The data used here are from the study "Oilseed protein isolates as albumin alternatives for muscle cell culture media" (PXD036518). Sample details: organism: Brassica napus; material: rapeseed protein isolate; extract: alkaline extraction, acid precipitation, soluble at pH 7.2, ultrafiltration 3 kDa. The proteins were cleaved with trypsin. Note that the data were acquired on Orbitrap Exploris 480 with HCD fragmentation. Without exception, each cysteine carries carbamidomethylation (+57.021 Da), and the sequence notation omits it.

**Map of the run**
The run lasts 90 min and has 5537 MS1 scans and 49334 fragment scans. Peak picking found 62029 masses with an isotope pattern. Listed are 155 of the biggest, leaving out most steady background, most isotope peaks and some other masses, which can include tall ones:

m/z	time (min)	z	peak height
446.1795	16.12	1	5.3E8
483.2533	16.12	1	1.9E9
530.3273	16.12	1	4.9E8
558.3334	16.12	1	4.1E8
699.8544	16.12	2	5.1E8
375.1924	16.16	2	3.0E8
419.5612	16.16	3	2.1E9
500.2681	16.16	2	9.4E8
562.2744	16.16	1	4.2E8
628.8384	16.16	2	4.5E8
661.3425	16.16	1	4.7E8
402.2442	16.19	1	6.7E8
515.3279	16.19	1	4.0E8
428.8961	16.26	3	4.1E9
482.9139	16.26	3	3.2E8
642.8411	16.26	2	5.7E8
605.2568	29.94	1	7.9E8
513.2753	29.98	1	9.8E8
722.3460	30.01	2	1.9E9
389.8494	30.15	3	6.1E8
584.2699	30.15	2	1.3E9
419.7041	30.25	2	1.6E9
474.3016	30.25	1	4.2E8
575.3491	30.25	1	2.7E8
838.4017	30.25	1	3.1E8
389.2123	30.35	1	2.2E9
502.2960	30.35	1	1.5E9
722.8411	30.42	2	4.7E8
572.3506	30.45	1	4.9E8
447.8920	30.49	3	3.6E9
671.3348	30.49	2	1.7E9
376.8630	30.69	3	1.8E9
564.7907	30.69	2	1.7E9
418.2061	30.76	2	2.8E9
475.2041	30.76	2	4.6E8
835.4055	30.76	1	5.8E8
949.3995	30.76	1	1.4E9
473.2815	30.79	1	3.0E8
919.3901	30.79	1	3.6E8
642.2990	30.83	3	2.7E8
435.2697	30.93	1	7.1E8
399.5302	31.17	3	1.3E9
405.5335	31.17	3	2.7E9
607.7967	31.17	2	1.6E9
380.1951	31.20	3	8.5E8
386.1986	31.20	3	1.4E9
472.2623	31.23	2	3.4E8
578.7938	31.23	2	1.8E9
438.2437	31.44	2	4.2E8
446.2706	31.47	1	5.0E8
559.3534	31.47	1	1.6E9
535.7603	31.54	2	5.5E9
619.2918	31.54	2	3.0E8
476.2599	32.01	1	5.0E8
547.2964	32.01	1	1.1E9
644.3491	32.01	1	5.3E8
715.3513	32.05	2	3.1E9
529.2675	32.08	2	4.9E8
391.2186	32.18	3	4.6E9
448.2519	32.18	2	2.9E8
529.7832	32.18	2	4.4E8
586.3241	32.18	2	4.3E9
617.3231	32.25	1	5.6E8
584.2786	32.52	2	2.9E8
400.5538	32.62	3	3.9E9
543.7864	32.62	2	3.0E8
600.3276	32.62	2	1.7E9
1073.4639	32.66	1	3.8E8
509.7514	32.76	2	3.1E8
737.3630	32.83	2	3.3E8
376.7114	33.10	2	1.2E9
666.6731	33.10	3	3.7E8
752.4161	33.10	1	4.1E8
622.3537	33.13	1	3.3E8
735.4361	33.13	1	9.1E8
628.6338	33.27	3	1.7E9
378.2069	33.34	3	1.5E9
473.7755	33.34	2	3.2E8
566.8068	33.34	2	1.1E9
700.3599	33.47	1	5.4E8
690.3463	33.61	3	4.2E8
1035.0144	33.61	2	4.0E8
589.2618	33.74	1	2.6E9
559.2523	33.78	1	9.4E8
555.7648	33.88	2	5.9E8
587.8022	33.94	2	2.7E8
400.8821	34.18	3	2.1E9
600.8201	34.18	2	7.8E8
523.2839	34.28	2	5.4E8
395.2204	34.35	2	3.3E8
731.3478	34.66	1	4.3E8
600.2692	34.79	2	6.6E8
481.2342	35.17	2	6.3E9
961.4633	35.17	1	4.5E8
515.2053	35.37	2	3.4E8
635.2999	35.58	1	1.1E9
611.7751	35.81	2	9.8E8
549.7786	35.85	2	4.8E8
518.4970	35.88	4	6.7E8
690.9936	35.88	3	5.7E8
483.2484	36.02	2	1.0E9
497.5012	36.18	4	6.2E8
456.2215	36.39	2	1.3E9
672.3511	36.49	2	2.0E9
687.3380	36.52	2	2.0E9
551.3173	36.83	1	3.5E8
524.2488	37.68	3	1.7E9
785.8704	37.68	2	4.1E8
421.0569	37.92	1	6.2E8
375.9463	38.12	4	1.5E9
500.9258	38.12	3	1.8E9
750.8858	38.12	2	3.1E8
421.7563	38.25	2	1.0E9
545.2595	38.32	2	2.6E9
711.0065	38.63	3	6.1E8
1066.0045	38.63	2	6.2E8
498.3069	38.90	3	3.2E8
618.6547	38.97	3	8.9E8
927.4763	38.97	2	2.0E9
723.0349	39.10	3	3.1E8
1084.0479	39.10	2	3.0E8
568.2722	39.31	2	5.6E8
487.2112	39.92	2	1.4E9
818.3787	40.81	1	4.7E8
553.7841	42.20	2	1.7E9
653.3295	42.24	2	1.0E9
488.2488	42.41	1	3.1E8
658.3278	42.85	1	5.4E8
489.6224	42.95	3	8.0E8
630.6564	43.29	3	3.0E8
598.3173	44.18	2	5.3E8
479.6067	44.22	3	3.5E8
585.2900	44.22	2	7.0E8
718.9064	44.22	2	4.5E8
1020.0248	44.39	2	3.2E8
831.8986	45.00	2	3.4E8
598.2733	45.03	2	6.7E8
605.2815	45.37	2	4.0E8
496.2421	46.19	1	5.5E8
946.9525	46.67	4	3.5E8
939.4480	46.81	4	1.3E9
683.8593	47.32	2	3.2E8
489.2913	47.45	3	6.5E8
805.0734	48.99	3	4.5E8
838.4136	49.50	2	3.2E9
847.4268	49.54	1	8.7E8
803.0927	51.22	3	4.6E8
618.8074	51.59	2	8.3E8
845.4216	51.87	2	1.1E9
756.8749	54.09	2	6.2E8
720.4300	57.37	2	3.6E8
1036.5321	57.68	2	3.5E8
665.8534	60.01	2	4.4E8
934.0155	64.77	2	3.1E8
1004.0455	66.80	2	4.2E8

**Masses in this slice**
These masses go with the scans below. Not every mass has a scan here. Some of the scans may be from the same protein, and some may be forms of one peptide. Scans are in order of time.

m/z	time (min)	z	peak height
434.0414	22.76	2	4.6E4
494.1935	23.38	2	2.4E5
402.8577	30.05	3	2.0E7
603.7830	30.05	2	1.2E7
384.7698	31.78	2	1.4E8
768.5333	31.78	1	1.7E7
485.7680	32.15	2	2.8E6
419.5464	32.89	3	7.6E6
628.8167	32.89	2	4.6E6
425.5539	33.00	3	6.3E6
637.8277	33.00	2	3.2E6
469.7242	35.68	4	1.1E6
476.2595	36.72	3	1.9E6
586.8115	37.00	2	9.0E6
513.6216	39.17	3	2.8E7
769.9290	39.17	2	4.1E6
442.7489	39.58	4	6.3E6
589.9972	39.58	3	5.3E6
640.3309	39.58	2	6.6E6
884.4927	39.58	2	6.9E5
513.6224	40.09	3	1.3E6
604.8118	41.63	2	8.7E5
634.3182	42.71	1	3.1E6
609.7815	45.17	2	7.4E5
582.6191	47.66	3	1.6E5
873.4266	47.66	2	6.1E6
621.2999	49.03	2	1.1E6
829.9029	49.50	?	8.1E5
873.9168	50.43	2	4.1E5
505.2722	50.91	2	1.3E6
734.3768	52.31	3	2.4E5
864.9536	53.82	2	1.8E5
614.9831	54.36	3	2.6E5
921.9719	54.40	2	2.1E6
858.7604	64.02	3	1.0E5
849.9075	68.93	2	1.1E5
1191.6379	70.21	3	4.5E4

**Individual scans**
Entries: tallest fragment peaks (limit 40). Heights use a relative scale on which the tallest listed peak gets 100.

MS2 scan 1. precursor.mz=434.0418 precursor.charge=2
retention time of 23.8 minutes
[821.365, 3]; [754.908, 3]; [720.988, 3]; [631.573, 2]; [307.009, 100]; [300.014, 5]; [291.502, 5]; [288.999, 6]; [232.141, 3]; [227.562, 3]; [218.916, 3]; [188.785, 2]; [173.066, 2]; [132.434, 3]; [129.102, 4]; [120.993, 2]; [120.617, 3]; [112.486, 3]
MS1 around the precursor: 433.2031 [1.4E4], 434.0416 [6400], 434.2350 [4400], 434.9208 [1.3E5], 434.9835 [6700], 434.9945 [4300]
Rank 1: no reliable match

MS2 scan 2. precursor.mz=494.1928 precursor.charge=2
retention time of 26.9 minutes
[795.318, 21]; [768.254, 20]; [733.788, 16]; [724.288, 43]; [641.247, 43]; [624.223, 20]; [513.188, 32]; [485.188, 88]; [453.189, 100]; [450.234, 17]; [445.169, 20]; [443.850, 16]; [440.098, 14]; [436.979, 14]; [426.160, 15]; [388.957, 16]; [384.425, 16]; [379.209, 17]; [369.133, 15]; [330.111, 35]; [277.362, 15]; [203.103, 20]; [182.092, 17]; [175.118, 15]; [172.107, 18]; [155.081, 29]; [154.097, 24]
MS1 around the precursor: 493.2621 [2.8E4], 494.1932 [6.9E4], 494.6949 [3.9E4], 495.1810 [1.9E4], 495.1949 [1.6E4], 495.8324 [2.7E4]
Rank 1: unassigned

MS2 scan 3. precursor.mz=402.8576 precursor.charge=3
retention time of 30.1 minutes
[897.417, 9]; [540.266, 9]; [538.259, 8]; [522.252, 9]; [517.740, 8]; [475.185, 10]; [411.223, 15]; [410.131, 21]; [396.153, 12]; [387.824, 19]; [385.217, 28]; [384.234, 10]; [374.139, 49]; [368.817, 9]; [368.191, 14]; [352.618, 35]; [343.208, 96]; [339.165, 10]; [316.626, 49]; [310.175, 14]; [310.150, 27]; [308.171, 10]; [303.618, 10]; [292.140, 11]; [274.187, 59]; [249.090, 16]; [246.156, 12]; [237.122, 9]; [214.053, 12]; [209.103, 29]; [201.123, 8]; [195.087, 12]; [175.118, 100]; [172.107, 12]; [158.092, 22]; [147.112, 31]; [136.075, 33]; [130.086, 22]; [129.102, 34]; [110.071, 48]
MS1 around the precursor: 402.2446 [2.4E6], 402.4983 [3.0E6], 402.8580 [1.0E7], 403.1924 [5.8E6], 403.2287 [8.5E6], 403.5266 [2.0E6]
Rank 1: TAHVEEETYK - 99%
Peak annotations: y1 147.112, y2 310.175, y3 411.223, y4 540.266, y7 897.417, y8^2 517.740, b3 310.150, b5 538.259, y1-H2O 129.102, y1-NH3 130.086, y4-H2O 522.252, b3-H2O 292.140, int(AHV) 308.171, imm. H 110.071, imm. Y 136.075

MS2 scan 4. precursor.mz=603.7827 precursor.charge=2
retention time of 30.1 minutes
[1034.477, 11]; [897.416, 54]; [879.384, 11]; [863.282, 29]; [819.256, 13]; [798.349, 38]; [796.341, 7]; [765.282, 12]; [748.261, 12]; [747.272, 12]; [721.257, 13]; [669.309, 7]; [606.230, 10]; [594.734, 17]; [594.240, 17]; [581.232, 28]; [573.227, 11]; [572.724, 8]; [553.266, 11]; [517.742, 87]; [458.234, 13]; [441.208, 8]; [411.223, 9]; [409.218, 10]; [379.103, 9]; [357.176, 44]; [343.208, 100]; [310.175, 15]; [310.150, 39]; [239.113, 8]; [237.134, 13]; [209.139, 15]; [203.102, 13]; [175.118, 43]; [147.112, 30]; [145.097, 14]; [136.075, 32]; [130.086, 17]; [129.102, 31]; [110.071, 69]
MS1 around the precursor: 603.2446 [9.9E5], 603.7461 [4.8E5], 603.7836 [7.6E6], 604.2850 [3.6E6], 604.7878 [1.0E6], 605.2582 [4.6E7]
The same neutral mass as scan 3, in a different charge state and at about the same time. The peaks in common include scan 3's b3, y1, y2, y3, y7 and y8^2.
Rank 1: TAHVEEETYK - 99%
Peak annotations: y1 147.112, y2 310.175, y3 411.223, y5 669.309, y6 798.349, y7 897.416, y8 1034.477, y8^2 517.742, y9^2 553.266, b3 310.150, b4 409.218, b7 796.341, y1-H2O 129.102, y1-NH3 130.086, b8-H2O 879.384, a2 145.097, int(HV-CO) 209.139, int(HV) 237.134, imm. H 110.071, imm. Y 136.075

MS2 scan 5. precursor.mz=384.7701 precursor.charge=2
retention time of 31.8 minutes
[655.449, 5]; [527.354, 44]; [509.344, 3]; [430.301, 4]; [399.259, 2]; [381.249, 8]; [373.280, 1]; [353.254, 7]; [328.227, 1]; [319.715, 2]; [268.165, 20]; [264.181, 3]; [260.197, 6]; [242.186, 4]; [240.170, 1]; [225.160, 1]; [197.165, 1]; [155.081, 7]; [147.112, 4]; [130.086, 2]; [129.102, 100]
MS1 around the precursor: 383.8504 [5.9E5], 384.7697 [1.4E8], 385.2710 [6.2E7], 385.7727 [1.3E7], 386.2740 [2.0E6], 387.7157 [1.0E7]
Rank 1: IKPGLLK - 90%
Peak annotations: y1 147.112, y2 260.197, y3 373.280, y4 430.301, y5 527.354, y5^2 264.181, y6 655.449, y6^2 328.227, b2 242.186, b5 509.344, y1-H2O 129.102, y1-NH3 130.086, y6-NH3^2 319.715, b2-NH3 225.160, int(PGL) 268.165, int(PGLL) 381.249

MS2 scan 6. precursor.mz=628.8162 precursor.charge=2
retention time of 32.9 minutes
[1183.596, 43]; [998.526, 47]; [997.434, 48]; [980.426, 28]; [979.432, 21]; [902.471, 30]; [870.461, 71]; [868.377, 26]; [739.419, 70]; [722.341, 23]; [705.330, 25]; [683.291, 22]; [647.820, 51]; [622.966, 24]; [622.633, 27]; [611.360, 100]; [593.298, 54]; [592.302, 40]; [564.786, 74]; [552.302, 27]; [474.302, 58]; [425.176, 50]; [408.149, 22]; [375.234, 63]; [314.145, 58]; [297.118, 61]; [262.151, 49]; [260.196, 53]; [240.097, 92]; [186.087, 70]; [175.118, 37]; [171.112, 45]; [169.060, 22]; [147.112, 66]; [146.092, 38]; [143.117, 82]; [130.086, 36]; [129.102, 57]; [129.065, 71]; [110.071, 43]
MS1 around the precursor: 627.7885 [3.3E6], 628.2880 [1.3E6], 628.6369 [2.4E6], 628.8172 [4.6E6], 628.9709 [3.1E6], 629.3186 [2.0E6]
Rank 1: AGPENHVYELK - 99%
Peak annotations: y1 147.112, y2 260.196, y4 552.302, y7 902.471, y9^2 564.786, y10^2 593.298, b2 129.065, b7 705.330, b9 997.434, y1-H2O 129.102, y1-NH3 130.086, b9-H2O 979.432, imm. H 110.071
Probable second peptide in the scan: QQGQMQGQQMQHVISR [z=3] - y1 175.118, y2 262.151, b3 314.145, y3 375.234, y4 474.302, y5 611.360, y6 739.419, y7 870.461, y10 1183.596

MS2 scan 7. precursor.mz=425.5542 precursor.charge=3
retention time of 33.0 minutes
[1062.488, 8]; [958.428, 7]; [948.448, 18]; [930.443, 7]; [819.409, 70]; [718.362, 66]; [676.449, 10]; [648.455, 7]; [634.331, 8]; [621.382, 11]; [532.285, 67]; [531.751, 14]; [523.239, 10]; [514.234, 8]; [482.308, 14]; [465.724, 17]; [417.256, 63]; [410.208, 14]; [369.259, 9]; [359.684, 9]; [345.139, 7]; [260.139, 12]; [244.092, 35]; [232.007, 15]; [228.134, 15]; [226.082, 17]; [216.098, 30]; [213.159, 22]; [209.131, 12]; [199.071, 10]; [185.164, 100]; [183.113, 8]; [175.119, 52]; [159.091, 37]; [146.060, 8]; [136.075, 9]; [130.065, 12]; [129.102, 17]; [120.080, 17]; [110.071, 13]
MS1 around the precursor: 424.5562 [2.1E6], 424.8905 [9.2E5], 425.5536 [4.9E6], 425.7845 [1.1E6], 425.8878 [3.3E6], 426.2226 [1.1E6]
Rank 1: VLNETWDGGKR - 99%
Peak annotations: y1 175.119, y4 417.256, y4^2 209.131, y5 532.285, y6 718.362, y6^2 359.684, y7 819.409, y7^2 410.208, y8 948.448, y9 1062.488, y9^2 531.751, b2 213.159, y8-H2O 930.443, y8-H2O^2 465.724, y9-NH3^2 523.239, a2 185.164, int(NE-CO) 216.098, int(NE-H2O) 226.082, int(LN) 228.134, int(NE) 244.092, int(NET) 345.139, imm. W 159.091

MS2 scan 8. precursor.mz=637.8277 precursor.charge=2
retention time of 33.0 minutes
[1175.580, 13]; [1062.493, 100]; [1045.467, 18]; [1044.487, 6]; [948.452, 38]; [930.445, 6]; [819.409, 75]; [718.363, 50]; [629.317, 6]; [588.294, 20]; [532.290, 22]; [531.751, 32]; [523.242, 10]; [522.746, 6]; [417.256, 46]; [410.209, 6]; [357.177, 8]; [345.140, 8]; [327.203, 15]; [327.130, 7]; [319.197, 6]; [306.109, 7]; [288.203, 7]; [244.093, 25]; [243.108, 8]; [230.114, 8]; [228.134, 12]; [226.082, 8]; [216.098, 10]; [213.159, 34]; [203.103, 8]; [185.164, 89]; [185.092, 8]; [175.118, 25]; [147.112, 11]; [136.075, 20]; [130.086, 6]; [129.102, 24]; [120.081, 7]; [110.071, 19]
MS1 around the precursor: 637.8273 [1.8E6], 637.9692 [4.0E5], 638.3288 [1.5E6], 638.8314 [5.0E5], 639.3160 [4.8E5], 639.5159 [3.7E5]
Same neutral mass as scan 7, in a different charge state and at about the same time. Recurring here: that scan's y1, y4, y6, y7, y7^2, y8, y9 and y9^2.
Rank 1: VLNETWDGGKR - 99%
Peak annotations: y1 175.118, y4 417.256, y6 718.363, y7 819.409, y7^2 410.209, y8 948.452, y9 1062.493, y9^2 531.751, y10 1175.580, y10^2 588.294, b2 213.159, b3 327.203, y8-H2O 930.445, y9-H2O 1044.487, y9-NH3 1045.467, y9-H2O^2 522.746, y9-NH3^2 523.242, a2 185.164, precursor-NH3^2 629.317, int(NE-CO) 216.098, int(NE-H2O) 226.082, int(LN) 228.134, int(NE) 244.093, int(NET-H2O) 327.130, int(NET) 345.140, int(LNE) 357.177

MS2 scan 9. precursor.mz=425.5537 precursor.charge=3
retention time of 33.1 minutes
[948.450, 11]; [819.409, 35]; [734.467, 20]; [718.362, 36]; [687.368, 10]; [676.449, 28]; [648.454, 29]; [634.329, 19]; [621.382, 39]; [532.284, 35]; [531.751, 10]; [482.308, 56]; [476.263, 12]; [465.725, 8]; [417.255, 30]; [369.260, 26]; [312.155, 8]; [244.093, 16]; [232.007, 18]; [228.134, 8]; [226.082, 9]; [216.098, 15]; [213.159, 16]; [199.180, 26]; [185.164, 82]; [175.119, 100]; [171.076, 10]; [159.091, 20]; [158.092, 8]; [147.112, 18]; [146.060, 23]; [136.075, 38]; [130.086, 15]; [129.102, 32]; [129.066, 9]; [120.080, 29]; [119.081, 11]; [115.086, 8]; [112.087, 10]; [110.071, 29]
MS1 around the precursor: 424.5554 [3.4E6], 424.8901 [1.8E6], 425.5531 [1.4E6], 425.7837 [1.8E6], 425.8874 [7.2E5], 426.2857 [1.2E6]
The same precursor as scan 7 and at about the same time. Shared peaks include scan 7's b2, y1, y4, y5, y6, y7, y8 and y9^2.
Rank 1: VLNETWDGGKR - 99%
Peak annotations: y1 175.119, y4 417.255, y5 532.284, y6 718.362, y7 819.409, y8 948.450, y9^2 531.751, b2 213.159, y1-NH3 158.092, y8-H2O^2 465.725, a2 185.164, int(NE-CO) 216.098, int(NE-H2O) 226.082, int(LN) 228.134, int(NE) 244.093, imm. R-NH3 112.087, imm. W 159.091

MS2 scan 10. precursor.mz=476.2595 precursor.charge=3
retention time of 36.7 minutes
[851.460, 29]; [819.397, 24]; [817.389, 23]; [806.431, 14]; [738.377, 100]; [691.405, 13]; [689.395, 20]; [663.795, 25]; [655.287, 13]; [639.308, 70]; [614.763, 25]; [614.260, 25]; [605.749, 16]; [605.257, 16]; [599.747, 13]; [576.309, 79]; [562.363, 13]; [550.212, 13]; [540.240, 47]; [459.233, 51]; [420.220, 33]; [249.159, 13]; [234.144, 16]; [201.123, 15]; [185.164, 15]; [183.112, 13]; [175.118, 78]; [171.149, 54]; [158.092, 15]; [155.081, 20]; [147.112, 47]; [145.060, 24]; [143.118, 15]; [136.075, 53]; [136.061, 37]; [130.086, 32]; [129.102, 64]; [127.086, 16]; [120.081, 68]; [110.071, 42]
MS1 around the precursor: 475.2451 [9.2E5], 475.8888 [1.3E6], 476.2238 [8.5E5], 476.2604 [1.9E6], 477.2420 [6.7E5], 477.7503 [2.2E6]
Rank 1: STVHDVVLVGGSTR - 90%
Peak annotations: y1 175.118, y4 420.220, y6 576.309, y7 689.395, b5 540.240, b6 639.308, b7 738.377, b8 851.460, y1-NH3 158.092, y5-H2O 459.233, int(GS) 145.060, int(TV-H2O) 183.112, int(TV) 201.123, imm. H 110.071

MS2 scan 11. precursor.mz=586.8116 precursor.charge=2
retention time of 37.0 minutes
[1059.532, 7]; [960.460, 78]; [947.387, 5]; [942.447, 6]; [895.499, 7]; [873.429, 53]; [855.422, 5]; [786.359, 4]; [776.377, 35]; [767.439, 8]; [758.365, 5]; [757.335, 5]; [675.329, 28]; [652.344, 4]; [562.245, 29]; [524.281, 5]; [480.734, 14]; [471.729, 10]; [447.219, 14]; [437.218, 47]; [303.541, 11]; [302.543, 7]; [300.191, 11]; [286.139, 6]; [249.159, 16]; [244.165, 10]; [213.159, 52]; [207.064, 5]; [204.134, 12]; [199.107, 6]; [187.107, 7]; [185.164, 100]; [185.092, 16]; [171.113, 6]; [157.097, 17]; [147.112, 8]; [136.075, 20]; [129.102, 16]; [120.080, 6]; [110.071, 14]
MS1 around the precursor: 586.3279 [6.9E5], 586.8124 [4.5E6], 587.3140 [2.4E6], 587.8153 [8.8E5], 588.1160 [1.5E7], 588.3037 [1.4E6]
Rank 1: LVSPTIDNEGK - 99%
Peak annotations: y1 147.112, y2 204.134, y4 447.219, y5 562.245, y6 675.329, y7 776.377, y8 873.429, y8^2 437.218, y9 960.460, y9^2 480.734, y10 1059.532, b2 213.159, b3 300.191, y1-H2O 129.102, y2-NH3 187.107, y7-H2O 758.365, y8-H2O 855.422, y9-H2O 942.447, y9-H2O^2 471.729, a2 185.164, int(SP-CO) 157.097, int(PT-CO) 171.113, int(SP) 185.092, int(PT) 199.107, int(SPT) 286.139

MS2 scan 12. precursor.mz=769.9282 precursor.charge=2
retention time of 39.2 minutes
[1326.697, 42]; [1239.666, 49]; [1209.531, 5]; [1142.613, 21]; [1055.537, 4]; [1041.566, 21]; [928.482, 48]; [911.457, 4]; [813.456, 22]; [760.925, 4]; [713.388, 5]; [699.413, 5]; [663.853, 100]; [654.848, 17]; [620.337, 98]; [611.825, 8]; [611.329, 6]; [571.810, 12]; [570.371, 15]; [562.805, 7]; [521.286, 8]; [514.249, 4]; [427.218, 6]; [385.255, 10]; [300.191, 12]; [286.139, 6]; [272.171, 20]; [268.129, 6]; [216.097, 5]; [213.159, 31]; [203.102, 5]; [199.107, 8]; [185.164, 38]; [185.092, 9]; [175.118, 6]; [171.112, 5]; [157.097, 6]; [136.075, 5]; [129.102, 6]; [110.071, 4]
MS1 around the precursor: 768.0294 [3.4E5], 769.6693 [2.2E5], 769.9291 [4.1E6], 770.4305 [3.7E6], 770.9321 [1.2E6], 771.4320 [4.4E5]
Relative to scan 11, the neutral mass is about 366.23 Da heavier. Shared peaks include scan 11's b2 and b3. Shifted by that mass: that scan's y2 to 570.371 (y5 here), y4 to 813.456 (y7 here), y5 to 928.482 (y8 here), y6 to 1041.566 (y9 here), y7 to 1142.613 (y10 here).
Rank 1: LVSPTIDNEGKLPR - 99%
Peak annotations: y1 175.118, y2 272.171, y3 385.255, y5 570.371, y6 699.413, y7 813.456, y8 928.482, y9 1041.566, y9^2 521.286, y10 1142.613, y10^2 571.810, y11 1239.666, y11^2 620.337, y12 1326.697, y12^2 663.853, y13^2 713.388, b2 213.159, b3 300.191, y8-NH3 911.457, y10-H2O^2 562.805, y11-H2O^2 611.329, y11-NH3^2 611.825, y12-H2O^2 654.848, a2 185.164, precursor-H2O^2 760.925, int(SP-CO) 157.097, int(PT-CO) 171.112, int(SP) 185.092, int(PT) 199.107, int(SPT-H2O) 268.129, int(SPT) 286.139, int(PTID) 427.218

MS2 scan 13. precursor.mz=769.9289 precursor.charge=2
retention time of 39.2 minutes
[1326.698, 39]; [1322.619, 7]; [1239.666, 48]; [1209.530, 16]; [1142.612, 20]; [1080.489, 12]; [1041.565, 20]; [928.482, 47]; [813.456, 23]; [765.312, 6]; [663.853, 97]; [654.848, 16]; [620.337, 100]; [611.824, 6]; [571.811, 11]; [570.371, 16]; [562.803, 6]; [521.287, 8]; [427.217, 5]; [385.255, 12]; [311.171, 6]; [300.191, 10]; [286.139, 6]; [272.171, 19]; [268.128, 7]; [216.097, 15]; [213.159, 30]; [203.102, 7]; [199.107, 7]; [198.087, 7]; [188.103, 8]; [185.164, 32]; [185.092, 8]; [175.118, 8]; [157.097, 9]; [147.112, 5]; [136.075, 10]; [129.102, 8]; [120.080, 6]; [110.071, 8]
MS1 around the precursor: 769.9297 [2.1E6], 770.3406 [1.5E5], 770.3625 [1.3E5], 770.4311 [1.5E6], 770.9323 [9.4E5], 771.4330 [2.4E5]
The same precursor as scan 12 and at about the same time. The peaks in common include scan 12's y9, y9^2, y10, y10^2, y11, y11^2, y12 and y12^2.
Rank 1: LVSPTIDNEGKLPR - 99%
Peak annotations: y1 175.118, y2 272.171, y3 385.255, y5 570.371, y7 813.456, y8 928.482, y9 1041.565, y9^2 521.287, y10 1142.612, y10^2 571.811, y11 1239.666, y11^2 620.337, y12 1326.698, y12^2 663.853, b2 213.159, b3 300.191, y10-H2O^2 562.803, y11-NH3^2 611.824, y12-H2O^2 654.848, a2 185.164, int(SP-CO) 157.097, int(SP) 185.092, int(PT) 199.107, int(SPT-H2O) 268.128, int(SPT) 286.139, int(PTID) 427.217

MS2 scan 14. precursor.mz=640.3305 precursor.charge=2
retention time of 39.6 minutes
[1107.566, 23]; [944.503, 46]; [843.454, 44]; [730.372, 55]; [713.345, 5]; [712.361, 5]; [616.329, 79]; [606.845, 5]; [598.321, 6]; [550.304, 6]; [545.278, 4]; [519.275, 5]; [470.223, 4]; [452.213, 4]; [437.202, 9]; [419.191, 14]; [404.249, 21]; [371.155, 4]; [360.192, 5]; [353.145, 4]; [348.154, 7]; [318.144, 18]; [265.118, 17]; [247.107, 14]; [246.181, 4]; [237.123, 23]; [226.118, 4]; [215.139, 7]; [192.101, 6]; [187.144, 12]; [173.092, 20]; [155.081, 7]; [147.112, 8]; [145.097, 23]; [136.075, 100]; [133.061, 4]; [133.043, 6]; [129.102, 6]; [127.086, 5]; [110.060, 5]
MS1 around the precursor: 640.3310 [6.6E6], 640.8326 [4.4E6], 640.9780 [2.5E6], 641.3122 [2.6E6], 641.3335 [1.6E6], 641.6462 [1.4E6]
Rank 1: ATYTLNPDGTVK - 99%
Peak annotations: y1 147.112, y2 246.181, y4 404.249, y5 519.275, y6 616.329, y7 730.372, y8 843.454, y9 944.503, y10 1107.566, b2 173.092, b4 437.202, y1-H2O 129.102, y6-H2O 598.321, y7-H2O 712.361, y7-NH3 713.345, y10-H2O^2 545.278, b2-H2O 155.081, b3-H2O 318.144, b4-H2O 419.191, a2 145.097, int(TL-CO) 187.144, int(TL) 215.139, int(TY-CO) 237.123, int(TY-H2O) 247.107, int(TY) 265.118, int(PDGT) 371.155, int(PDGTV) 470.223, imm. Y 136.075

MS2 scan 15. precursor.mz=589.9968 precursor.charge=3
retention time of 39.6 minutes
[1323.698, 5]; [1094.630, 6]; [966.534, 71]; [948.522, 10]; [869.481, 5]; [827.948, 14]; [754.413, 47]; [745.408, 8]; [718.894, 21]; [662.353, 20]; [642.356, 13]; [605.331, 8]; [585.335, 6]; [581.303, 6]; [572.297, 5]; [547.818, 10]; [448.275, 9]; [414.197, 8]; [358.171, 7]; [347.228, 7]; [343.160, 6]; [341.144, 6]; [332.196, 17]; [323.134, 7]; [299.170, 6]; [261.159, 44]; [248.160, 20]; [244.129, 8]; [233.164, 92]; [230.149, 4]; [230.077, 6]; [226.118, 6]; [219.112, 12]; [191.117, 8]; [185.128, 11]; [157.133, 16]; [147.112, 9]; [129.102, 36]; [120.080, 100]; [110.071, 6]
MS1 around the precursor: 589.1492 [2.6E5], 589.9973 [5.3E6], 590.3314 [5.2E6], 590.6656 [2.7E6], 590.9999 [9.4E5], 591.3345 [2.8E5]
Rank 1: LFALNDKPNLGHTVTK - 99%
Peak annotations: y1 147.112, y2 248.160, y3 347.228, y4 448.275, y5 585.335, y6 642.356, y8 869.481, y9 966.534, y10 1094.630, y10^2 547.818, y11^2 605.331, y12 1323.698, y12^2 662.353, y13^2 718.894, y14^2 754.413, y15^2 827.948, b2 261.159, b3 332.196, y1-H2O 129.102, y2-H2O 230.149, y9-H2O 948.522, y14-H2O^2 745.408, a2 233.164, int(AL-CO) 157.133, int(AL) 185.128, int(FA-CO) 191.117, int(FA) 219.112, int(ND) 230.077, int(DK) 244.129, int(ALN) 299.170, int(LND) 343.160, int(NDK) 358.171, int(ALND) 414.197, imm. H 110.071, imm. F 120.080

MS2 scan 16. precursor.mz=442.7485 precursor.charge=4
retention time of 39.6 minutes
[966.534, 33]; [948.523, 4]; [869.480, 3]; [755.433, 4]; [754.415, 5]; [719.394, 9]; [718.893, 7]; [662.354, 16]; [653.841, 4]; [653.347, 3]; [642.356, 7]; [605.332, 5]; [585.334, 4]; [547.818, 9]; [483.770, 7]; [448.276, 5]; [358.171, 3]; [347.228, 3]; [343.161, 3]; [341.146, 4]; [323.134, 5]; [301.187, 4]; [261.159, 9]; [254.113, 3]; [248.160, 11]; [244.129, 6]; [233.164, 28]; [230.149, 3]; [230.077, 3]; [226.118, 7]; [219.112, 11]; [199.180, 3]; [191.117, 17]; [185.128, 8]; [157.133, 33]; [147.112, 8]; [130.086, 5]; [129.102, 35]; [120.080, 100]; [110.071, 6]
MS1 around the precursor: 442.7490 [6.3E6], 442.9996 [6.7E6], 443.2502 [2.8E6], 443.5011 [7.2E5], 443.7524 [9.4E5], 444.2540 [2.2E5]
Same neutral mass as scan 15, at another charge and at about the same time. Shared peaks include that scan's y6, y8, y9, y10^2, y11^2, y12^2, y13^2 and y14^2.
Rank 1: LFALNDKPNLGHTVTK - 99%
Peak annotations: y1 147.112, y2 248.160, y3 347.228, y4 448.276, y5 585.334, y6 642.356, y7 755.433, y8 869.480, y9 966.534, y9^2 483.770, y10^2 547.818, y11^2 605.332, y12^2 662.354, y13^2 718.893, y14^2 754.415, b2 261.159, y1-H2O 129.102, y1-NH3 130.086, y2-H2O 230.149, y9-H2O 948.523, y12-H2O^2 653.347, y12-NH3^2 653.841, a2 233.164, int(AL-CO) 157.133, int(AL) 185.128, int(FA-CO) 191.117, int(FA) 219.112, int(ND) 230.077, int(DK) 244.129, int(LND) 343.161, int(NDK) 358.171, imm. H 110.071, imm. F 120.080, y13^2+i 719.394

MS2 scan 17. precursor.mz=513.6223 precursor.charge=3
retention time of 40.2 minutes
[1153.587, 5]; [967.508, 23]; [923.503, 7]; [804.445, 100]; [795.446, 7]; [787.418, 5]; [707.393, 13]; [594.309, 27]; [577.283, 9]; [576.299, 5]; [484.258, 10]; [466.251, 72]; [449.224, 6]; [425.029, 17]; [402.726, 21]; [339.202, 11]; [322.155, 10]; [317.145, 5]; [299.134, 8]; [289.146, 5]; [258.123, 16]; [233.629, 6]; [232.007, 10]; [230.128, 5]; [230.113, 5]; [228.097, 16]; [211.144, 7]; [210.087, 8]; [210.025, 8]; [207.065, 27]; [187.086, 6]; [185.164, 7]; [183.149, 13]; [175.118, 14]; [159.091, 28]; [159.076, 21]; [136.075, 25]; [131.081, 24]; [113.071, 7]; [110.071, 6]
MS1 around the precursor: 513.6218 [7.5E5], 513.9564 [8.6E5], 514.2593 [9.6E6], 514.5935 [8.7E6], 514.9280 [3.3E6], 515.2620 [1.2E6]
Rank 1: LVSPTIDNEGKLPR - 60%
Peak annotations: y1 175.118, y7-H2O 795.446, a2 185.164
Probable second peptide in the scan: ASSAAWYPIQPGHR [z=3] - b2 159.076, b4 317.145, y4 466.251, y5 594.309, y6 707.393, y7 804.445, y8 967.508, y9 1153.587

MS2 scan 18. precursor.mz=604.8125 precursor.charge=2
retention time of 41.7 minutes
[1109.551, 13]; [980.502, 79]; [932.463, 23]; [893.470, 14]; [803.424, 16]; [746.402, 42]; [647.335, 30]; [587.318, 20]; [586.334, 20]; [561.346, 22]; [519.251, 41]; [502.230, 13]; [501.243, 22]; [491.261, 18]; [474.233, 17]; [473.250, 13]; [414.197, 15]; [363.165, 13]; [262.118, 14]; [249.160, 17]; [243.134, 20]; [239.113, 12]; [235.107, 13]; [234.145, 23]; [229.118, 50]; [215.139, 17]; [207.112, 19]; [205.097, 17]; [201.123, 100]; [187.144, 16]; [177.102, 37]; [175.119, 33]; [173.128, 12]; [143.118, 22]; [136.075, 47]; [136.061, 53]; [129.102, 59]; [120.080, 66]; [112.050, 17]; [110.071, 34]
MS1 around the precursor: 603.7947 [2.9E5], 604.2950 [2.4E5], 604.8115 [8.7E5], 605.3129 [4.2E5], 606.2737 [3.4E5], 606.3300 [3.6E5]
Rank 1: VESFVQDAVSK - 99%
Peak annotations: y2 234.145, y6 647.335, y7 746.402, y8 893.470, y9 980.502, y10 1109.551, b2 229.118, y1-H2O 129.102, a2 201.123, int(VQDA) 414.197, imm. F 120.080

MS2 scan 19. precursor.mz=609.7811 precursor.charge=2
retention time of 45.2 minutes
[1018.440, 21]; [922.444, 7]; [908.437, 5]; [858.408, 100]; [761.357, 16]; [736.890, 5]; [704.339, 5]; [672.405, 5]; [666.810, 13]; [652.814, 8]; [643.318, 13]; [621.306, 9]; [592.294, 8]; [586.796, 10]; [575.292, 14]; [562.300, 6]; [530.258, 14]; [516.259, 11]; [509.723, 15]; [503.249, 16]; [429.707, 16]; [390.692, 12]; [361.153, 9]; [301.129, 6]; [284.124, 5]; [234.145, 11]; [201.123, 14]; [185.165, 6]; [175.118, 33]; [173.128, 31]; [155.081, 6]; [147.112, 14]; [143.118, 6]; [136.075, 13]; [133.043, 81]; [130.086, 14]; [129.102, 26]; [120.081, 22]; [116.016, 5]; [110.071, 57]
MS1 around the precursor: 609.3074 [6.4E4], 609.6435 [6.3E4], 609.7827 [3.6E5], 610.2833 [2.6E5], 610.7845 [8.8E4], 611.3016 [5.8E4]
Rank 1: SLCPGEWVDR - 99%
Peak annotations: y1 175.118, y4 575.292, y5 704.339, y6 761.357, y7 858.408, y7^2 429.707, y8 1018.440, y8^2 509.723, b2 201.123, b3 361.153, a2 173.128, int(PGE) 284.124, imm. C(cam) 133.043

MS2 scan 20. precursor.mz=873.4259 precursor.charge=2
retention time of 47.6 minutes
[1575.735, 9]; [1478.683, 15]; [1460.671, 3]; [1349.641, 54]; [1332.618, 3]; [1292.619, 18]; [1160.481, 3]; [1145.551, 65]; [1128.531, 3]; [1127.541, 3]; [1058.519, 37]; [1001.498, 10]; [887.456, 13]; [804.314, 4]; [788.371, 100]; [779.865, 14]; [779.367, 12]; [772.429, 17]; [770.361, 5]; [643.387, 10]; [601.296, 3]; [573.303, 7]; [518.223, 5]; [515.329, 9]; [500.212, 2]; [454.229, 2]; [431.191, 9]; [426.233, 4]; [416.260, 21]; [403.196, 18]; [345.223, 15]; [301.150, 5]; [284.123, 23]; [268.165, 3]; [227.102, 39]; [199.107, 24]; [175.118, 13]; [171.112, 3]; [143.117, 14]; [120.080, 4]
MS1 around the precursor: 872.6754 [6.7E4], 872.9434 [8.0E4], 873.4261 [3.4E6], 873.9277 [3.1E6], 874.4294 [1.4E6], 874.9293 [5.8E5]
Rank 1: GLPEGFSGNDEQVAGIR - 99%
Peak annotations: y1 175.118, y3 345.223, y4 416.260, y5 515.329, y6 643.387, y7 772.429, y8 887.456, y9 1001.498, y10 1058.519, y11 1145.551, y12 1292.619, y13 1349.641, y14 1478.683, y15 1575.735, y15^2 788.371, b2 171.112, b3 268.165, b5 454.229, b6 601.296, y11-H2O 1127.541, y11-NH3 1128.531, y13-NH3 1332.618, y14-H2O 1460.671, y15-H2O^2 779.367, y15-NH3^2 779.865, a2 143.117, a5 426.233, a6 573.303, int(PE-CO) 199.107, int(PE) 227.102, int(PEG) 284.123, int(PEGF) 431.191, int(PEGFS) 518.223, imm. F 120.080

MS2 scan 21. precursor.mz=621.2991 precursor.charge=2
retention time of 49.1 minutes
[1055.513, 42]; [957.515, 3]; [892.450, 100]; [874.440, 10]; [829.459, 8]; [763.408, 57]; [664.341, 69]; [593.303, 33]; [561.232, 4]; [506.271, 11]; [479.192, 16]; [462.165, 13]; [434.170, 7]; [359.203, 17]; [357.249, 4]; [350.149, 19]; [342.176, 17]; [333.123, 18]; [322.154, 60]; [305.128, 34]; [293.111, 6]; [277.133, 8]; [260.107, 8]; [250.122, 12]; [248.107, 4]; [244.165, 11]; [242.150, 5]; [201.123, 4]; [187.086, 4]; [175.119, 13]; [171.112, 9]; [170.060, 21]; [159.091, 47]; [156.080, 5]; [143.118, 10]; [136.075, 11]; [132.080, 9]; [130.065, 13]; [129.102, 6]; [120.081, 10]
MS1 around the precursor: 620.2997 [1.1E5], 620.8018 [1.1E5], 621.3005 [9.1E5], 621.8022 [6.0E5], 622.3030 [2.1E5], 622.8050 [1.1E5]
Rank 1: WYEVASFPSR - 99%
Peak annotations: y1 175.119, y3 359.203, y4 506.271, y5 593.303, y6 664.341, y7 763.408, y8 892.450, y9 1055.513, b2 350.149, b3 479.192, y3-NH3 342.176, y8-H2O 874.440, a2 322.154, int(VA-CO) 143.118, int(VA) 171.112, int(YE) 293.111, imm. F 120.081, imm. Y 136.075, imm. W 159.091

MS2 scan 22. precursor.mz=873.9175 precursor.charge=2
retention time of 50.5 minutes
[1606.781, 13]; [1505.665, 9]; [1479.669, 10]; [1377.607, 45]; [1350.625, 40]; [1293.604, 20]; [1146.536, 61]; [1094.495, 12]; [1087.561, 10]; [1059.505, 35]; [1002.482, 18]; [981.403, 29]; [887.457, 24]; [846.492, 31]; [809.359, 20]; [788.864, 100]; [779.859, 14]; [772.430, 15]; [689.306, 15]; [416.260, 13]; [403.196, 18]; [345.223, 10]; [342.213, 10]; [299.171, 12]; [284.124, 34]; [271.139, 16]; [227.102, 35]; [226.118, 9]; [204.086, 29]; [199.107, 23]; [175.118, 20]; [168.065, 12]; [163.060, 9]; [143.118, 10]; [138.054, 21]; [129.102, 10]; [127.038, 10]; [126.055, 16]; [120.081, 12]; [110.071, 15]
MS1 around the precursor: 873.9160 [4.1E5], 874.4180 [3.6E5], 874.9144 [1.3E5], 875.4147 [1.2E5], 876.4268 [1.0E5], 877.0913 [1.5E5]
Compared with scan 20, this peptide measures about 0.98 Da heavier. Shared peaks include that scan's y1, y3, y4, y7 and y8. Shifted by that mass: scan 20's y9 to 1002.482, y10 to 1059.505, y11 to 1146.536, y12 to 1293.604, y13 to 1350.625.
Rank 1: GLPEGFSGN(deam)DEQVAGIR - 99%
Peak annotations: y1 175.118, y3 345.223, y4 416.260, y7 772.430, y8 887.457, y9 1002.482, y10 1059.505, y11 1146.536, y12 1293.604, y13 1350.625, y14 1479.669, y15^2 788.864, y15-H2O^2 779.859, a2 143.118, int(PE-CO) 199.107, int(PE) 227.102, int(PEG) 284.124, int(QVA) 299.171, imm. F 120.081

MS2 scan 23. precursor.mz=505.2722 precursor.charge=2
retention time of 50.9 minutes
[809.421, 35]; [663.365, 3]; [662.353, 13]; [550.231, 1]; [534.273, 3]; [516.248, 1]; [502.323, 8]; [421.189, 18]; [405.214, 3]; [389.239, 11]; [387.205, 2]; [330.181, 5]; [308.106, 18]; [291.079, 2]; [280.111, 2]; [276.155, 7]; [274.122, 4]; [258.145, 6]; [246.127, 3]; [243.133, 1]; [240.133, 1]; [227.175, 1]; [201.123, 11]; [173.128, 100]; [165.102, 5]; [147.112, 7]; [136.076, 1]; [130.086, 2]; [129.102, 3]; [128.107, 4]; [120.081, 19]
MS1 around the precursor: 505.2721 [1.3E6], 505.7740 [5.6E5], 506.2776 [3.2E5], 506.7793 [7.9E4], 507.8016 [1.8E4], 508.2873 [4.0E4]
Rank 1: SIFCIIEK - 99%
Peak annotations: y1 147.112, y2 276.155, y3 389.239, y4 502.323, y5 662.353, y6 809.421, y6^2 405.214, b2 201.123, y1-H2O 129.102, y1-NH3 130.086, y2-H2O 258.145, b3-H2O 330.181, a2 173.128, int(II) 227.175, int(IE) 243.133, int(CI-CO) 246.127, int(CI) 274.122, int(FC-CO) 280.111, int(FC) 308.106, int(CII) 387.205, int(IFC) 421.189, int(CIIE) 516.248, int(IFCI) 534.273, imm. F 120.081

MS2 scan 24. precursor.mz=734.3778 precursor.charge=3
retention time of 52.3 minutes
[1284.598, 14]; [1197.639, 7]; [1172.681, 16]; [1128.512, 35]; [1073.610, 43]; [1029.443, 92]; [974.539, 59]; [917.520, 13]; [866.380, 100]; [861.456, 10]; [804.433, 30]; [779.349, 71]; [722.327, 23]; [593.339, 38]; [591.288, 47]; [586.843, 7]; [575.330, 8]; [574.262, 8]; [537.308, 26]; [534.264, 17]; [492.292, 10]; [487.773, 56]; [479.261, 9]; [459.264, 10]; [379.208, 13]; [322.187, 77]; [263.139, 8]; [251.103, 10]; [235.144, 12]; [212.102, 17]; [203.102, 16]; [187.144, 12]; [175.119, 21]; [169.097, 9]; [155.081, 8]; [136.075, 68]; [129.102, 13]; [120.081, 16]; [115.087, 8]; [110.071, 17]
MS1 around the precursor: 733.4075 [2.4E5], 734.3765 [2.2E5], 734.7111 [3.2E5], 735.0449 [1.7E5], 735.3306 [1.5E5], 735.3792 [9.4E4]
Rank 1: IQHLTPNIGVVYSGMGPDFR - 99%
Peak annotations: y1 175.119, y2 322.187, y4 534.264, y5 591.288, y6 722.327, y7 779.349, y8 866.380, y9 1029.443, y10 1128.512, y12 1284.598, b3 379.208, b4 492.292, b5 593.339, b7 804.433, b8 917.520, b8^2 459.264, b9 974.539, b9^2 487.773, b10 1073.610, b10^2 537.308, b11 1172.681, b11^2 586.843, y5-NH3 574.262, b5-H2O 575.330, b9-NH3^2 479.261, int(GP) 155.081, int(PN) 212.102, int(VY-CO) 235.144, int(YS) 251.103, int(VY) 263.139, imm. H 110.071, imm. F 120.081, imm. Y 136.075

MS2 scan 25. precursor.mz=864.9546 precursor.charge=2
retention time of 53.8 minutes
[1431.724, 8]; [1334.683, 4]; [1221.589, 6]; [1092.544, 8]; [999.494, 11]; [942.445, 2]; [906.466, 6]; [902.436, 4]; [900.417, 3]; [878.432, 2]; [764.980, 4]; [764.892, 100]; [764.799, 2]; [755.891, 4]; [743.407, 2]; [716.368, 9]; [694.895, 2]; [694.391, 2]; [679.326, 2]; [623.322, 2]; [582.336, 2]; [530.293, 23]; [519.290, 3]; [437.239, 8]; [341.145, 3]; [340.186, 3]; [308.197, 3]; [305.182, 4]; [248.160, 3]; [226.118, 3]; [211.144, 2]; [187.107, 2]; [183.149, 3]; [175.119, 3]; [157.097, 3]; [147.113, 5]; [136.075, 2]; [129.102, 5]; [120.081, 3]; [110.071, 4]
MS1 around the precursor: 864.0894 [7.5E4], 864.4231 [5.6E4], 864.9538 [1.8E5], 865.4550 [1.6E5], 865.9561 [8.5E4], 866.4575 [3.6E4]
Rank 1: ISPPLEWYNVPQGTK - 99%
Peak annotations: y1 147.113, y2 248.160, y3 305.182, y5 530.293, y7 743.407, y8 906.466, y9 1092.544, y10 1221.589, y11 1334.683, y12 1431.724, y12^2 716.368, y13^2 764.892, y1-H2O 129.102, y13-H2O^2 755.891, int(PL-CO) 183.149, int(PL) 211.144, int(PQ) 226.118, int(PPL) 308.197, int(PLE) 340.186, int(PPLE) 437.239, int(PPLEW) 623.322, imm. Y 136.075

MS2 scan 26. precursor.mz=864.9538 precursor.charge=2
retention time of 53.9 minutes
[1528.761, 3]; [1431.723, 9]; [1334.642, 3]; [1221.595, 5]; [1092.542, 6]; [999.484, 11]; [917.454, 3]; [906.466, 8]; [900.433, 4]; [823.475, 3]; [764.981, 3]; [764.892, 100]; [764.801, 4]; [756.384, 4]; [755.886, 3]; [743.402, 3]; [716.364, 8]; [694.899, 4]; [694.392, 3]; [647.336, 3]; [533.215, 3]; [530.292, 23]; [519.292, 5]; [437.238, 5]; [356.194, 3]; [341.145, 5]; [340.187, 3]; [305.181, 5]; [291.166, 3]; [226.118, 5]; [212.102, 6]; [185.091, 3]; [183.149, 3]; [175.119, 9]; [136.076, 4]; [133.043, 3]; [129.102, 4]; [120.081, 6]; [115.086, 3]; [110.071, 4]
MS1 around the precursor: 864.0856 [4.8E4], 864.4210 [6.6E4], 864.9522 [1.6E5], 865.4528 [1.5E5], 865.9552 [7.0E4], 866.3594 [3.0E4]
Same precursor as scan 25 and at about the same time. The peaks in common include that scan's y5, y7, y8, y9, y10, y12, y12^2 and y13^2.
Rank 1: ISPPLEWYNVPQGTK - 99%
Peak annotations: y3 305.181, y5 530.292, y7 743.402, y8 906.466, y9 1092.542, y10 1221.595, y12 1431.723, y12^2 716.364, y13 1528.761, y13^2 764.892, y1-H2O 129.102, y13-H2O^2 755.886, y13-NH3^2 756.384, int(SP) 185.091, int(PQ) 226.118, int(PLE) 340.187, int(PPLE) 437.238, imm. Y 136.076

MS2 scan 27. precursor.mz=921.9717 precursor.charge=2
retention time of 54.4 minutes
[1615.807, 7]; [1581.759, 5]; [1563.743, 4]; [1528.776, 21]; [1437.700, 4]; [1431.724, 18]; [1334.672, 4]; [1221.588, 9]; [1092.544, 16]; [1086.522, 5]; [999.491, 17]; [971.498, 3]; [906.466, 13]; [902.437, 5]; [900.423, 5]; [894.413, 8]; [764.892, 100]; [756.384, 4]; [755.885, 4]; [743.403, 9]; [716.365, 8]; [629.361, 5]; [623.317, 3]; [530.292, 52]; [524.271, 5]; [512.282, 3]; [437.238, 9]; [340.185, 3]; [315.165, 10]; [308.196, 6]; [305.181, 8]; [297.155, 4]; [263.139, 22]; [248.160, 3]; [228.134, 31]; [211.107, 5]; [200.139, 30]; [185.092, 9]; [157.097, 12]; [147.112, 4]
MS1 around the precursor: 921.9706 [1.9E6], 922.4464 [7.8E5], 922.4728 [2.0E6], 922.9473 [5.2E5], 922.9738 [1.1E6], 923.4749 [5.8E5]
Relative to scan 25, this peptide measures about 114.03 Da heavier. The peaks in common include that scan's y7, y8, y9, y10, y11, y12, y12^2 and y13^2.
Rank 1: NISPPLEWYNVPQGTK - 99%
Peak annotations: y1 147.112, y2 248.160, y3 305.181, y5 530.292, y6 629.361, y7 743.403, y8 906.466, y9 1092.544, y10 1221.588, y11 1334.672, y12 1431.724, y12^2 716.365, y13 1528.776, y13^2 764.892, y14 1615.807, b2 228.134, b3 315.165, y5-H2O 512.282, y13-H2O^2 755.885, y13-NH3^2 756.384, b2-NH3 211.107, b3-H2O 297.155, a2 200.139, int(SP-CO) 157.097, int(SP) 185.092, int(PPL) 308.196, int(PLE) 340.185, int(PPLE) 437.238, int(PPLEW) 623.317

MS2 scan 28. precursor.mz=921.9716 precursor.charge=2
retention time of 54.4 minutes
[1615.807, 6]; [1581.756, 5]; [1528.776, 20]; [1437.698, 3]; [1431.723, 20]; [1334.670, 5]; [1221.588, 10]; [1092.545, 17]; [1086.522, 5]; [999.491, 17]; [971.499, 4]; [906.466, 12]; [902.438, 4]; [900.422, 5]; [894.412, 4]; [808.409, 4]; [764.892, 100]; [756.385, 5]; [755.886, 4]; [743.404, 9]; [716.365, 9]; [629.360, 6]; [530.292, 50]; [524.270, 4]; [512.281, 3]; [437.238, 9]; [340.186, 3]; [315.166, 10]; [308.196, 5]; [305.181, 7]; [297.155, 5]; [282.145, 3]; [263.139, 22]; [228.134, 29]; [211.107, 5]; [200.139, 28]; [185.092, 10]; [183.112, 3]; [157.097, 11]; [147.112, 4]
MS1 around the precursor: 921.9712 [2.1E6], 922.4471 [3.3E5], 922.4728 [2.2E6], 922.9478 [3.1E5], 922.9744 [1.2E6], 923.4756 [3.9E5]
The same precursor as scan 27 and at about the same time. Recurring here: scan 27's y9, y10, y11, y12, y12^2, y13, y13^2 and y14.
Rank 1: NISPPLEWYNVPQGTK - 99%
Peak annotations: y1 147.112, y3 305.181, y5 530.292, y6 629.360, y7 743.404, y8 906.466, y9 1092.545, y10 1221.588, y11 1334.670, y12 1431.723, y12^2 716.365, y13 1528.776, y13^2 764.892, y14 1615.807, y14^2 808.409, b2 228.134, b3 315.166, y5-H2O 512.281, y13-H2O^2 755.886, y13-NH3^2 756.385, b2-NH3 211.107, b3-H2O 297.155, a2 200.139, int(SP-CO) 157.097, int(SP) 185.092, int(SPP) 282.145, int(PPL) 308.196, int(PLE) 340.186, int(PPLE) 437.238

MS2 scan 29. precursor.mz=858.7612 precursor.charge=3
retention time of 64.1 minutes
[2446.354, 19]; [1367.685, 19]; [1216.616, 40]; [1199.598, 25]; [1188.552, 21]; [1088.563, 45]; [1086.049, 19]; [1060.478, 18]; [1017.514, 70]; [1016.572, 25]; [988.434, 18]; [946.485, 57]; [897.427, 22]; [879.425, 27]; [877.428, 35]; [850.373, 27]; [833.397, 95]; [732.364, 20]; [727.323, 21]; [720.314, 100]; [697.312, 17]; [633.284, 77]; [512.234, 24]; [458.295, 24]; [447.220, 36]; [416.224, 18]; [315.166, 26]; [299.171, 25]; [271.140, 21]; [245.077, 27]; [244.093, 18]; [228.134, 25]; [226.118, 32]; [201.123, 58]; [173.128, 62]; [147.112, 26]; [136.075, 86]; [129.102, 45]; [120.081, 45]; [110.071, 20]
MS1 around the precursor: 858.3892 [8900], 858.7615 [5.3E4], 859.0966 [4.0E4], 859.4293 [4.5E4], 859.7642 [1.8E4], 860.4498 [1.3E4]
Rank 1: no confident match

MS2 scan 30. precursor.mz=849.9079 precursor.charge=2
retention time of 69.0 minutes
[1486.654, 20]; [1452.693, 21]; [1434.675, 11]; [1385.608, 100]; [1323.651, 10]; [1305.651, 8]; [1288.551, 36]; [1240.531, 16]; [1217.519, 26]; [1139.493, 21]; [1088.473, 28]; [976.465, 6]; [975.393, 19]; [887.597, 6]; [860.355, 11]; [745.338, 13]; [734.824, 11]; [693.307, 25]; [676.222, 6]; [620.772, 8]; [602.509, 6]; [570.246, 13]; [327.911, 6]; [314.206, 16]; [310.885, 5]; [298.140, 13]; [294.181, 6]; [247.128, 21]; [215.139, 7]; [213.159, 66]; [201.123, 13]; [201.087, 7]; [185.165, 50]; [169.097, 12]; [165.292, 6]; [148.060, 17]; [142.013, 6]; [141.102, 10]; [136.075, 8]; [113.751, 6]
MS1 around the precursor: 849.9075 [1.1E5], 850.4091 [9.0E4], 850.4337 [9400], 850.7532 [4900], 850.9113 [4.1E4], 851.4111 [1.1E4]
Rank 1: VLTPAEIDDYLAEVE, carrying a sodium ion in place of a proton (+21.982 Da) at an undetermined site - 90%
Peak annotations: y1 148.060, y2 247.128, y7 860.355, y8 975.393, y9 1088.473, y10 1217.519, y11 1288.551, y12 1385.608, y13 1486.654, b2 213.159, b3 314.206, b9 976.465, b12 1323.651, b13 1452.693, b13-H2O 1434.675, a2 185.165, int(PA-CO) 141.102, int(PA) 169.097, int(AE) 201.087, int(LT) 215.139, int(PAE) 298.140, imm. Y 136.075

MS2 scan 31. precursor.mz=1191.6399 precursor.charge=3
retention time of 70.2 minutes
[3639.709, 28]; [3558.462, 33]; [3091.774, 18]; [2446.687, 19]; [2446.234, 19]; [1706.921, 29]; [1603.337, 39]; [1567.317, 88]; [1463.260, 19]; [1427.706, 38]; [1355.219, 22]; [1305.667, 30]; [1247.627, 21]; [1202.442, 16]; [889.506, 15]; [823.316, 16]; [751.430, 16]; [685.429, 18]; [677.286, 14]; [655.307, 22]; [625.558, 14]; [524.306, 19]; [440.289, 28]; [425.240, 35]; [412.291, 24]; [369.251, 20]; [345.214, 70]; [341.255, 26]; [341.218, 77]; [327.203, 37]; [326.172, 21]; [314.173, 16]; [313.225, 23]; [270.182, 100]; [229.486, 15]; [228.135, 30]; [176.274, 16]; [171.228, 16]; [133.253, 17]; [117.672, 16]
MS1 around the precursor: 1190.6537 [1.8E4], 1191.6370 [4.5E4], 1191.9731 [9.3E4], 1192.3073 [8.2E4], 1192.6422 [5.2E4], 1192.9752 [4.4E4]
Rank 1: VGLVAPIDVVVQPGNTGLDPSQTSFFQVLNIPTK and a sodium ion in place of a proton (+21.982 Da), position not fixed by the fragments - 40%
Peak annotations: y3 345.214, y6 685.429, y15 1706.921, y24^2 1305.667, y29^2 1567.317, b3 270.182, b4 369.251, b5 440.289, y3-H2O 327.203, y23-NH3^2 1247.627, a4 341.255, a5 412.291, int(VQ) 228.135, int(DVV) 314.173, int(PID) 326.172, int(QVL) 341.218, int(PIDV) 425.240, int(PIDVV) 524.306

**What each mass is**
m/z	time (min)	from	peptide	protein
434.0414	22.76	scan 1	unlabelled	-
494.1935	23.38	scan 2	unlabelled	-
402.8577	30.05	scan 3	TAHVEEETYK	Lipocalin/cytosolic fatty-acid binding domain-containing protein (A0ABQ8DU81)
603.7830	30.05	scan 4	TAHVEEETYK	Lipocalin/cytosolic fatty-acid binding domain-containing protein (A0ABQ8DU81)
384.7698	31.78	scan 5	IKPGLLK	-
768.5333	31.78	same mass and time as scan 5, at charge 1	IKPGLLK	-
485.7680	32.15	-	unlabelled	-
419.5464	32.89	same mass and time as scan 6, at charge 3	AGPENHVYELK	CS domain-containing protein (A0ABQ8B0Y2)
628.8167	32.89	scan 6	AGPENHVYELK	CS domain-containing protein (A0ABQ8B0Y2)
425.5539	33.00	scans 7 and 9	VLNETWDGGKR	Lipocalin/cytosolic fatty-acid binding domain-containing protein (A0ABQ8DU81)
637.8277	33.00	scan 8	VLNETWDGGKR	Lipocalin/cytosolic fatty-acid binding domain-containing protein (A0ABQ8DU81)
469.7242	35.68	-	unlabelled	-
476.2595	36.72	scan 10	STVHDVVLVGGSTR	hypothetical protein (A0A816IBT8)
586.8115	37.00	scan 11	LVSPTIDNEGK	BnaCnng03920D protein (A0A078FAQ7)
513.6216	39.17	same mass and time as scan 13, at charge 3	LVSPTIDNEGKLPR	BnaCnng03920D protein (A0A078FAQ7)
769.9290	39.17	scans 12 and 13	LVSPTIDNEGKLPR	BnaCnng03920D protein (A0A078FAQ7)
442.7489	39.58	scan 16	LFALNDKPNLGHTVTK	BnaCnng03920D protein (A0A078FAQ7)
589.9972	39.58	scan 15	LFALNDKPNLGHTVTK	BnaCnng03920D protein (A0A078FAQ7)
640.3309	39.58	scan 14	ATYTLNPDGTVK	Lipocalin/cytosolic fatty-acid binding domain-containing protein (A0ABQ8DU81)
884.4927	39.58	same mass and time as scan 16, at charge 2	LFALNDKPNLGHTVTK	BnaCnng03920D protein (A0A078FAQ7)
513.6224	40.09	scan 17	LVSPTIDNEGKLPR (uncertain)	BnaCnng03920D protein (A0A078FAQ7), if the peptide is right
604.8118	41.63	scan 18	VESFVQDAVSK	Succinate-semialdehyde dehydrogenase, mitochondrial (A0ABQ7Z7W2)
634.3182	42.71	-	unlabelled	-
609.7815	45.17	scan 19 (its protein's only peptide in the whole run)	SLCPGEWVDR	a variant or close relative of Alcohol dehydrogenase (A0ABQ8CMA2) (rests on one peptide)
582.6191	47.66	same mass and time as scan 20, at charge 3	GLPEGFSGNDEQVAGIR	BnaCnng03920D protein (A0A078FAQ7)
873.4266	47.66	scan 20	GLPEGFSGNDEQVAGIR	BnaCnng03920D protein (A0A078FAQ7)
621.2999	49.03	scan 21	WYEVASFPSR	a variant or close relative of Lipocalin/cytosolic fatty-acid binding domain-containing protein (A0ABQ8DU81)
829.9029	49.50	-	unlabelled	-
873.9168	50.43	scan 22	GLPEGFSGN(deam)DEQVAGIR	BnaCnng03920D protein (A0A078FAQ7)
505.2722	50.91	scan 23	SIFCIIEK	CS domain-containing protein (A0ABQ8B0Y2)
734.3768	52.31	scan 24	IQHLTPNIGVVYSGMGPDFR	Proteasome alpha-type subunits domain-containing protein (A0ABQ8CTR4)
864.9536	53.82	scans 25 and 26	ISPPLEWYNVPQGTK	BnaCnng03920D protein (A0A078FAQ7)
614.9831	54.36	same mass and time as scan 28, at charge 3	NISPPLEWYNVPQGTK	BnaCnng03920D protein (A0A078FAQ7)
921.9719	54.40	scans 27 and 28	NISPPLEWYNVPQGTK	BnaCnng03920D protein (A0A078FAQ7)
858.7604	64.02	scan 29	unlabelled	-
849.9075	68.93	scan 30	VLTPAEIDDYLAEVE + a sodium ion in place of a proton (+21.982 Da) (site open)	Proteasome alpha-type subunits domain-containing protein (A0ABQ8CTR4)
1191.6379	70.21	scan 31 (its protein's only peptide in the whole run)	VGLVAPIDVVVQPGNTGLDPSQTSFFQVLNIPTK with a sodium ion in place of a proton (+21.982 Da) (unlocalised) (only a guess)	Large ribosomal subunit protein uL10-like insertion domain-containing protein (A0ABQ8AF02), if the peptide is right (rests on one peptide)

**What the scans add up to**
- Scans 3, 4, 7, 8, 9, 14 and 21: 4 peptides of Lipocalin/cytosolic fatty-acid binding domain-containing protein (HID58_009133, A0ABQ8DU81) or of its close relatives.
- Scans 6 and 23: 2 peptides of CS domain-containing protein (HID58_047990, A0ABQ8B0Y2). These scans cover residues 1005-1015 and 1035-1042 of its 1164 residues.
- Scans 11, 12, 13, 15, 16, 20, 22, 25, 26, 27 and 28: 6 peptides of BnaCnng03920D protein (BnaCnng03920D, A0A078FAQ7). These scans cover residues 8-21, 33-48, 83-99 and 126-141 of its 162 residues. Scan 17 may belong here too.
- Scans 24 and 30: 2 peptides of Proteasome alpha-type subunits domain-containing protein (HID58_028094, A0ABQ8CTR4). These scans cover residues 65-84 and 221-235 of its 305 residues.